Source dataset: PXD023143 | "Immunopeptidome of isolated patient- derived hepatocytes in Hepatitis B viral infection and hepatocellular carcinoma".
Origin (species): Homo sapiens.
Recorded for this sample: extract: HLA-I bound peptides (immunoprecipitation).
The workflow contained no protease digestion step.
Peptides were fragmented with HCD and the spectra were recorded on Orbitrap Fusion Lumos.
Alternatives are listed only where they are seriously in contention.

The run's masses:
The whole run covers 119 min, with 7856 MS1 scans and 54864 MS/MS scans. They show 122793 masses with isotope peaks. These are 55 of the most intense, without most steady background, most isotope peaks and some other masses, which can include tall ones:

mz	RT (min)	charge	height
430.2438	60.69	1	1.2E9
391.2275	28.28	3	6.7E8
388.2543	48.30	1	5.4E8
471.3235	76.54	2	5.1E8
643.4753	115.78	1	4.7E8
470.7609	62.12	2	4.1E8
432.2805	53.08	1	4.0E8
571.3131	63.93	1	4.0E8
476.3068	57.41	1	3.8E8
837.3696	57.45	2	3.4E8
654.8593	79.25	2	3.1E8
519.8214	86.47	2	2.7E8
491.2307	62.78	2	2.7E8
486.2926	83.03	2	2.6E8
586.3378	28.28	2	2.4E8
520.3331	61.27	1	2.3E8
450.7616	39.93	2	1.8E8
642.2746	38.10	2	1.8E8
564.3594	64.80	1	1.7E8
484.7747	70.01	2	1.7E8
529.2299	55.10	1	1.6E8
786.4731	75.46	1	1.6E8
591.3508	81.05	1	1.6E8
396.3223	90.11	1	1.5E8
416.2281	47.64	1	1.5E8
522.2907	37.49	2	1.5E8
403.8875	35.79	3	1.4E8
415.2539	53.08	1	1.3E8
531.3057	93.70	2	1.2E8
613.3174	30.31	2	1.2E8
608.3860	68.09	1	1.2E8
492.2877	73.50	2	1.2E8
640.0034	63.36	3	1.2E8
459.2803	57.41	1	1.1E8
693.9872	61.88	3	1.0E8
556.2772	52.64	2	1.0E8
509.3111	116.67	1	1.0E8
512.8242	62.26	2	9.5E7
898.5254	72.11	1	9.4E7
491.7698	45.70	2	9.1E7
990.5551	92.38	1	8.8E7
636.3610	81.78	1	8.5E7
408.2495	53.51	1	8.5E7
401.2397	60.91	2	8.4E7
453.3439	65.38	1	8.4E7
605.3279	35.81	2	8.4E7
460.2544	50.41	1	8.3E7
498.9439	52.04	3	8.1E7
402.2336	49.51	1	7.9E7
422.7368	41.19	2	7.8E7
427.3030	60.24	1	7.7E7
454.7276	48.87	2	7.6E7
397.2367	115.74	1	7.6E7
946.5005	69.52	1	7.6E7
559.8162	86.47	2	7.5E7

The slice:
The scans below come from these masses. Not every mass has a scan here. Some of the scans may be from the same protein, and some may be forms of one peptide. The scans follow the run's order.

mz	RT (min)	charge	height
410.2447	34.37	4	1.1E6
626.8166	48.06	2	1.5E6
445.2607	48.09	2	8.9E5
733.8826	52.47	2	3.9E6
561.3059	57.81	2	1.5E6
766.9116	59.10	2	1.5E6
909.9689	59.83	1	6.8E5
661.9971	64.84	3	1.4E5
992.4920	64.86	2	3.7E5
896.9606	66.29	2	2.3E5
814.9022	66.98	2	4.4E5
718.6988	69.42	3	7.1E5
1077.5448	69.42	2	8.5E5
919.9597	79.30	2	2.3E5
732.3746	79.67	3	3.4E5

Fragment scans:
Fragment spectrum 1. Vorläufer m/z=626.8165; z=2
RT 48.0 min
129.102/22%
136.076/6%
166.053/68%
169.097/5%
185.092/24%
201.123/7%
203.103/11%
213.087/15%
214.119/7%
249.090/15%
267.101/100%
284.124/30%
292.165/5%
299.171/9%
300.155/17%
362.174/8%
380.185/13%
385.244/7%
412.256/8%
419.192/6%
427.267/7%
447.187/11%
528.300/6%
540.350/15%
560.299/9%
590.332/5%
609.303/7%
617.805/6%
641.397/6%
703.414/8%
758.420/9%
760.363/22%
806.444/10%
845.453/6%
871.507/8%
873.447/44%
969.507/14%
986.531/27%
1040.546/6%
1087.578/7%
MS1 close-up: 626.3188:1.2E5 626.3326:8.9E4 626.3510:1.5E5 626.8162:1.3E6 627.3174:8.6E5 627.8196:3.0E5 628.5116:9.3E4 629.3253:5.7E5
Matches:
  DPAYKGQILTM[Oxidation] [99%]
From: Carbamoyl-phosphate synthase [ammonia], mitochondrial (CPS1, P31327)
Ion assignments:
166.053	y1
267.101	y2
380.185	y3
806.444	y7
969.507	y8
1040.546	y9
213.087	b2
284.124	b3
447.187	b4
760.363	b7
873.447	b8
986.531	b9
1087.578	b10
203.103	y2-CH4SO
249.090	y2-H2O
362.174	y3-H2O
560.299	y10-H2O^2
185.092	a2
419.192	a4
845.453	a8
617.805	prec-H2O^2
169.097	internal PA
292.165	internal YK
299.171	internal GQI
412.256	internal GQIL
427.267	internal KGQI
136.076	imm(Y)

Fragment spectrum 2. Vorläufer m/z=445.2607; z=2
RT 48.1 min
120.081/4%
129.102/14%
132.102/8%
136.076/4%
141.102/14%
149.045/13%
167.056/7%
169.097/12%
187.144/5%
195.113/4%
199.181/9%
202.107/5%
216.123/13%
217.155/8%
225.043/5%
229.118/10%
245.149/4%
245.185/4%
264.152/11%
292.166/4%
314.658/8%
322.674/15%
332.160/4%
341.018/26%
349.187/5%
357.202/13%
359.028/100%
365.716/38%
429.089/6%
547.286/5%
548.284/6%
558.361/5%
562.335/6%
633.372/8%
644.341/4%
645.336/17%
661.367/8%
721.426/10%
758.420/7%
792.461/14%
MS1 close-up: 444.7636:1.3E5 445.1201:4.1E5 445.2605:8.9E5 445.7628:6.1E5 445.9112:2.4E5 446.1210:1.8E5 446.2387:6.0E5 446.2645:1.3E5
Matches:
  PAYKGQIL [99%]
From: Carbamoyl-phosphate synthase [ammonia], mitochondrial (CPS1, P31327)
Ion assignments:
132.102	y1
245.185	y2
558.361	y5
721.426	y6
792.461	y7
169.097	b2
332.160	b3
645.336	b6
758.420	b7
314.658	b6-NH3^2
141.102	a2
349.187	internal YKG
136.076	imm(Y)

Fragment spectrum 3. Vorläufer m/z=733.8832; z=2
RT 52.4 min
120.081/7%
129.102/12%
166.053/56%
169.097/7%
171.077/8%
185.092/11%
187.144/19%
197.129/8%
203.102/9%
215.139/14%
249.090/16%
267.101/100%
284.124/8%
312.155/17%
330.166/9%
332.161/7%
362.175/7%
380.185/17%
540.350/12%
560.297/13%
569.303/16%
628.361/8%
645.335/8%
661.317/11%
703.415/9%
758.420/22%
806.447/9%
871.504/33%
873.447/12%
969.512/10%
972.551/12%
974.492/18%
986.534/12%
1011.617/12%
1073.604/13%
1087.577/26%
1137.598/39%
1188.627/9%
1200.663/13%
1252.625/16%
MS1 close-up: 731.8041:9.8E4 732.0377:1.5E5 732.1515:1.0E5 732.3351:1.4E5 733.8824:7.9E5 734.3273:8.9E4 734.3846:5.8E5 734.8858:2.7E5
Compared with scan 1, this peptide measures about 214.13 Da heavier. The peaks in common include scan 1's y1, y2, y3, y7 and y8. Moved by the same mass: scan 1's b4 to 661.317 (b6 here), b7 to 974.492 (b9 here), b8 to 1087.577 (b10 here), b9 to 1200.663 (b11 here).
Matches:
  ITDPAYKGQILTM[Oxidation] [99%]
From: Carbamoyl-phosphate synthase [ammonia], mitochondrial (CPS1, P31327)
Ion assignments:
166.053	y1
267.101	y2
380.185	y3
806.447	y7
969.512	y8
1137.598	y10
569.303	y10^2
1252.625	y11
215.139	b2
330.166	b3
661.317	b6
974.492	b9
1087.577	b10
1200.663	b11
203.102	y2-CH4SO
249.090	y2-H2O
362.175	y3-H2O
1073.604	y10-CH4SO
560.297	y10-H2O^2
1188.627	y11-CH4SO
197.129	b2-H2O
312.155	b3-H2O
187.144	a2
169.097	internal PA
284.124	internal DPA
332.161	internal PAY
645.335	internal PAYKGQ

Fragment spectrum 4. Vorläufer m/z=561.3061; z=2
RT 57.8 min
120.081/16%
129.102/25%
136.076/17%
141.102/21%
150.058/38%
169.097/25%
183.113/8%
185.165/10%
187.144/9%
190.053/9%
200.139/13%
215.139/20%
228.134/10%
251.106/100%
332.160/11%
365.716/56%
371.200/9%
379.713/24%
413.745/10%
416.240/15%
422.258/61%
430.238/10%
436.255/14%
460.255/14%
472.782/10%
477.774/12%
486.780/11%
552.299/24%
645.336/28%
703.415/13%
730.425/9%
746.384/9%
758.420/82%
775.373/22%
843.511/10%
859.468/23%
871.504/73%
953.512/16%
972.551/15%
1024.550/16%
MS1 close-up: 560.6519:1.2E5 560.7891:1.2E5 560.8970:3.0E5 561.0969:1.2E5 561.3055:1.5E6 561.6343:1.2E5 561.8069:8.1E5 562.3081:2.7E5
Relative to scan 2, this peptide measures about 232.09 Da heavier. Shared peaks include scan 2's b2, b3, b6 and b7. Moved by the same mass: that scan's y6 to 953.512 (y8 here), y7 to 1024.550 (y9 here).
Matches:
  PAYKGQILTM [99%]
From: Carbamoyl-phosphate synthase [ammonia], mitochondrial (CPS1, P31327)
Ion assignments:
150.058	y1
251.106	y2
953.512	y8
1024.550	y9
169.097	b2
332.160	b3
460.255	b4
645.336	b6
758.420	b7
379.713	b7^2
871.504	b8
436.255	b8^2
972.551	b9
486.780	b9^2
371.200	b7-NH3^2
477.774	b9-H2O^2
141.102	a2
730.425	a7
843.511	a8
552.299	prec-H2O^2
187.144	internal LT-CO
215.139	internal LT
136.076	imm(Y)

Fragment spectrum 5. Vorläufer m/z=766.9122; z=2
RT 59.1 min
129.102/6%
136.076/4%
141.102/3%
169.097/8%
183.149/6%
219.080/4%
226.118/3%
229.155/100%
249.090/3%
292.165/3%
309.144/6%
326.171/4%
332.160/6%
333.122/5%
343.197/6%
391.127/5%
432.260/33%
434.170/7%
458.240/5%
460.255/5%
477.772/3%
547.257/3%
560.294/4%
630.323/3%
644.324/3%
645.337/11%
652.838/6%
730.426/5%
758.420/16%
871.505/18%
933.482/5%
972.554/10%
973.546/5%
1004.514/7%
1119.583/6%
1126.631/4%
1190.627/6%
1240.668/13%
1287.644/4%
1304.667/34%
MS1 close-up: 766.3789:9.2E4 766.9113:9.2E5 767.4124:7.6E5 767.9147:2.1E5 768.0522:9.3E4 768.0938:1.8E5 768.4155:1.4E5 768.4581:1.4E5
Relative to scan 4, this peptide measures about 411.21 Da heavier. Recurring here: that scan's b2, b3, b4, b6, b7, b8 and b9.
Matches:
  PAYKGQILTM[Oxidation]ANPI [99%]
From: Carbamoyl-phosphate synthase [ammonia], mitochondrial (CPS1, P31327)
Ion assignments:
229.155	y2
343.197	y3
169.097	b2
332.160	b3
460.255	b4
645.337	b6
758.420	b7
871.505	b8
972.554	b9
1119.583	b10
560.294	b10^2
1190.627	b11
1304.667	b12
652.838	b12^2
326.171	y3-NH3
477.772	b9-H2O^2
1126.631	b11-CH4SO
1240.668	b12-CH4SO
1287.644	b12-NH3
644.324	b12-NH3^2
141.102	a2
432.260	a4
730.426	a7
219.080	internal M[Oxidation]A
249.090	internal TM[Oxidation]
292.165	internal YK
333.122	internal M[Oxidation]AN
434.170	internal TM[Oxidation]AN
136.076	imm(Y)

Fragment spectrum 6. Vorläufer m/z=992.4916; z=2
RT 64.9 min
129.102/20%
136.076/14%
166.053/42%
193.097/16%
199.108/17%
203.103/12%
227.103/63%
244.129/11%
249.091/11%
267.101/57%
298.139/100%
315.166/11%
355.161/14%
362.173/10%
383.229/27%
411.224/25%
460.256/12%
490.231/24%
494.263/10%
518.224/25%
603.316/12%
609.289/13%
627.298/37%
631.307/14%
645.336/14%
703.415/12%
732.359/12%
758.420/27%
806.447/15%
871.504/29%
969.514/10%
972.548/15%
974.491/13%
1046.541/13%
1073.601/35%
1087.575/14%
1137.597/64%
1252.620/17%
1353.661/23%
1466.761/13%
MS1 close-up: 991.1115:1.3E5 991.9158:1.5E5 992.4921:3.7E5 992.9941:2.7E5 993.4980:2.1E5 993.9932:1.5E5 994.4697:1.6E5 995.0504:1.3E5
Against scan 3, the neutral mass is about 517.22 Da heavier. The peaks in common include scan 3's y1, y2, y7, y8, y10 and y11. Shifted by that mass: scan 3's b2 to 732.359 (b7 here).
Matches:
  GYPEAITDPAYKGQILTM[Oxidation] [90%]
From: Carbamoyl-phosphate synthase [ammonia], mitochondrial (CPS1, P31327)
Ion assignments:
166.053	y1
267.101	y2
806.447	y7
969.514	y8
1137.597	y10
1252.620	y11
1353.661	y12
1466.761	y13
518.224	b5
631.307	b6
732.359	b7
203.103	y2-CH4SO
249.091	y2-H2O
362.173	y3-H2O
603.316	y5-H2O
1073.601	y10-CH4SO
193.097	a2
490.231	a5
298.139	internal PEA
411.224	internal PEAI
460.256	internal PAYK
627.298	internal PEAITD
645.336	internal PAYKGQ
136.076	imm(Y)

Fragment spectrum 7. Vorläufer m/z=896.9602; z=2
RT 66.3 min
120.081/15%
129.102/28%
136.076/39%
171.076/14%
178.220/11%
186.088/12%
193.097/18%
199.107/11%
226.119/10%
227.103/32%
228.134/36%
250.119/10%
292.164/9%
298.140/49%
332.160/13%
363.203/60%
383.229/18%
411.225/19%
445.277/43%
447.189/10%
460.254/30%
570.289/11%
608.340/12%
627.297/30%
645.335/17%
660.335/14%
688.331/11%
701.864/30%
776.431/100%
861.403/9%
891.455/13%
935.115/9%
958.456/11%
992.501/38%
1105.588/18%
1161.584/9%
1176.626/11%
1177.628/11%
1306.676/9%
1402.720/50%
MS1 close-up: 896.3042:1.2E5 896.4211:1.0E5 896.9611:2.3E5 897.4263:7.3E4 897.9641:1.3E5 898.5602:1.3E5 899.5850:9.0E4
Matches:
  LGGYPEAITDPAYKGQI [99%]
From: Carbamoyl-phosphate synthase [ammonia], mitochondrial (CPS1, P31327)
Ion assignments:
445.277	y4
608.340	y5
776.431	y7
891.455	y8
992.501	y9
1105.588	y10
1176.626	y11
1402.720	y13
701.864	y13^2
228.134	b3
688.331	b7
660.335	a7
186.088	internal GQ
199.107	internal PE-CO
227.103	internal PE
292.164	internal YK
298.140	internal PEA
332.160	internal PAY
363.203	internal AYK
411.225	internal PEAI
447.189	internal GYPE
460.254	internal PAYK
627.297	internal PEAITD
645.335	internal PAYKGQ
136.076	imm(Y)
1177.628	y11 isotope

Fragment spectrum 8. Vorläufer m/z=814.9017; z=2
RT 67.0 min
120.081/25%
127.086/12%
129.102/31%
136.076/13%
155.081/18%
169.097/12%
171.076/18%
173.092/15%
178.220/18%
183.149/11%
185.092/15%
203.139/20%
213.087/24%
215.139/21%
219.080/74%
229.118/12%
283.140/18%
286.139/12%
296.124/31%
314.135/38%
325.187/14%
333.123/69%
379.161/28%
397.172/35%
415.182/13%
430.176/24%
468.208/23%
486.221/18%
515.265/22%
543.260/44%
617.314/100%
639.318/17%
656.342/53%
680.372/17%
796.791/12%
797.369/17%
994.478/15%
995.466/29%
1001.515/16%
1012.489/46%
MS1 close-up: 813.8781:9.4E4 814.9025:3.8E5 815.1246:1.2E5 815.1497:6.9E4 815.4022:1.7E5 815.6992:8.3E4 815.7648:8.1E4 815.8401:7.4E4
Matches:
  M[Oxidation]ANPIIGNGGAPDTTAL [90%]
From: Carbamoyl-phosphate synthase [ammonia], mitochondrial (CPS1, P31327)
Ion assignments:
203.139	y2
617.314	y6
219.080	b2
333.123	b3
430.176	b4
543.260	b5
656.342	b6
1012.489	b11
155.081	b2-CH4SO
639.318	b6-NH3
994.478	b11-H2O
995.466	b11-NH3
515.265	a5
169.097	internal AP
173.092	internal TA
185.092	internal PD-CO
213.087	internal PD
283.140	internal ANP
296.124	internal PDT-H2O
314.135	internal PDT
325.187	internal NPI
415.182	internal PDTT
486.221	internal PDTTA

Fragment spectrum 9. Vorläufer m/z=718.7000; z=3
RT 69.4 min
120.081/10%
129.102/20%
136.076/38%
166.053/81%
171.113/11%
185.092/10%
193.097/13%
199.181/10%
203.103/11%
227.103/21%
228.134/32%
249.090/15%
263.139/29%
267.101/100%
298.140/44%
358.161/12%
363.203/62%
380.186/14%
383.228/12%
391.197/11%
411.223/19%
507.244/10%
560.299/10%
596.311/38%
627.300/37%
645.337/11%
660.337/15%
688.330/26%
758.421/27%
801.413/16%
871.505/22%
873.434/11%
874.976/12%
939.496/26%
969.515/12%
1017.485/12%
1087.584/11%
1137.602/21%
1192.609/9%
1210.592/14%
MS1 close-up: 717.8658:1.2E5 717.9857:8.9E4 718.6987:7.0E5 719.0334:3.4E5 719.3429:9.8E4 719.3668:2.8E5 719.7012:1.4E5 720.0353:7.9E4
Against scan 6, the neutral mass is about 170.11 Da heavier. The peaks in common include scan 6's y1, y2, y8 and y10. Shifted by that mass: that scan's b5 to 688.330 (b7 here), b6 to 801.413 (b8 here).
Matches:
  LGGYPEAITDPAYKGQILTM[Oxidation] [99%]
From: Carbamoyl-phosphate synthase [ammonia], mitochondrial (CPS1, P31327)
Ion assignments:
166.053	y1
267.101	y2
380.186	y3
969.515	y8
1137.602	y10
171.113	b2
228.134	b3
391.197	b4
688.330	b7
801.413	b8
1017.485	b10
203.103	y2-CH4SO
249.090	y2-H2O
660.337	y6-H2O
560.299	y10-H2O^2
363.203	a4
227.103	internal PE
298.140	internal PEA
411.223	internal PEAI
627.300	internal PEAITD
645.337	internal PAYKGQ
136.076	imm(Y)

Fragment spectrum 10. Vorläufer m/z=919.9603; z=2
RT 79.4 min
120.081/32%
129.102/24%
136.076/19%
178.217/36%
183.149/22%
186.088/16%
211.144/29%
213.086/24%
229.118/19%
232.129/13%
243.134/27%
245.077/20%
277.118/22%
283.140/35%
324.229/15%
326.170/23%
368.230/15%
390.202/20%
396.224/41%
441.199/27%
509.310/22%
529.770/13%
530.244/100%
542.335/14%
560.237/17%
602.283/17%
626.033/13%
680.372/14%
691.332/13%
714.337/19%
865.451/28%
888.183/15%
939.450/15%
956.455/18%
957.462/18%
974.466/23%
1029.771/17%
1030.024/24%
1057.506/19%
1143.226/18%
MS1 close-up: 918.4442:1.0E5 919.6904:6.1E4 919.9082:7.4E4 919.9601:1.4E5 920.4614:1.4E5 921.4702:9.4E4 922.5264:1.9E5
Matches:
  ANPIIGNGGAPDTTALDEL [90%]
From: Carbamoyl-phosphate synthase [ammonia], mitochondrial (CPS1, P31327)
Ion assignments:
974.466	y9
186.088	b2
283.140	b3
396.224	b4
509.310	b5
680.372	b7
865.451	b10
243.134	y2-H2O
956.455	y9-H2O
368.230	a4
324.229	internal PII
957.462	y9-H2O isotope

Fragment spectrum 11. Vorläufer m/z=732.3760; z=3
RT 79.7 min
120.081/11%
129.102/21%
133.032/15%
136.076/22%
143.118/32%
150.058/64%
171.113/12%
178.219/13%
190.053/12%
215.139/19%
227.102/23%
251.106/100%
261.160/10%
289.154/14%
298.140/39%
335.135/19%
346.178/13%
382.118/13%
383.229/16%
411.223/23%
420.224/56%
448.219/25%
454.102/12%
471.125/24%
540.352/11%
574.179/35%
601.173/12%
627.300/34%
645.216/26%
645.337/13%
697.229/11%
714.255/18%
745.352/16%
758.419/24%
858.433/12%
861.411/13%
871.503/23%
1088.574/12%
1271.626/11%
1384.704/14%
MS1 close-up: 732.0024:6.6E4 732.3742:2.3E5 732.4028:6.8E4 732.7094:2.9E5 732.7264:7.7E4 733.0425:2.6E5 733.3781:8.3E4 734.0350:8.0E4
Matches:
  GLGGYPEAITDPAYKGQILTM [90%]
From: Carbamoyl-phosphate synthase [ammonia], mitochondrial (CPS1, P31327)
Ion assignments:
150.058	y1
251.106	y2
171.113	b2
448.219	b5
745.352	b8
858.433	b9
346.178	y3-H2O
143.118	a2
420.224	a5
298.140	internal PEA
411.223	internal PEAI
627.300	internal PEAITD
645.337	internal PAYKGQ
136.076	imm(Y)

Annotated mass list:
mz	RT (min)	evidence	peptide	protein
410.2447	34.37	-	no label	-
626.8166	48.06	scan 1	DPAYKGQILTM[Oxidation]	CPS1
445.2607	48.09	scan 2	PAYKGQIL	CPS1
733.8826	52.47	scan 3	ITDPAYKGQILTM[Oxidation]	CPS1
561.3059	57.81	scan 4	PAYKGQILTM	CPS1
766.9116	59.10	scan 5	PAYKGQILTM[Oxidation]ANPI	CPS1
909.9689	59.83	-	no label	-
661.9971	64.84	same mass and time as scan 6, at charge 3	GYPEAITDPAYKGQILTM[Oxidation]	CPS1
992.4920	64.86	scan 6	GYPEAITDPAYKGQILTM[Oxidation]	CPS1
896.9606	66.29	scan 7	LGGYPEAITDPAYKGQI	CPS1
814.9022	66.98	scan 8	M[Oxidation]ANPIIGNGGAPDTTAL	CPS1
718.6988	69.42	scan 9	LGGYPEAITDPAYKGQILTM[Oxidation]	CPS1
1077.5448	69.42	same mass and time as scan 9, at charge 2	LGGYPEAITDPAYKGQILTM[Oxidation]	CPS1
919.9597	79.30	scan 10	ANPIIGNGGAPDTTALDEL	CPS1
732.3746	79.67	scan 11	GLGGYPEAITDPAYKGQILTM	CPS1

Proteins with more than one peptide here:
- Scans 1, 2, 3, 4, 5, 6, 7, 8, 9, 10 and 11: 11 peptides of Carbamoyl-phosphate synthase [ammonia], mitochondrial (CPS1, P31327). These scans cover residues 76-115 of its 1500 residues.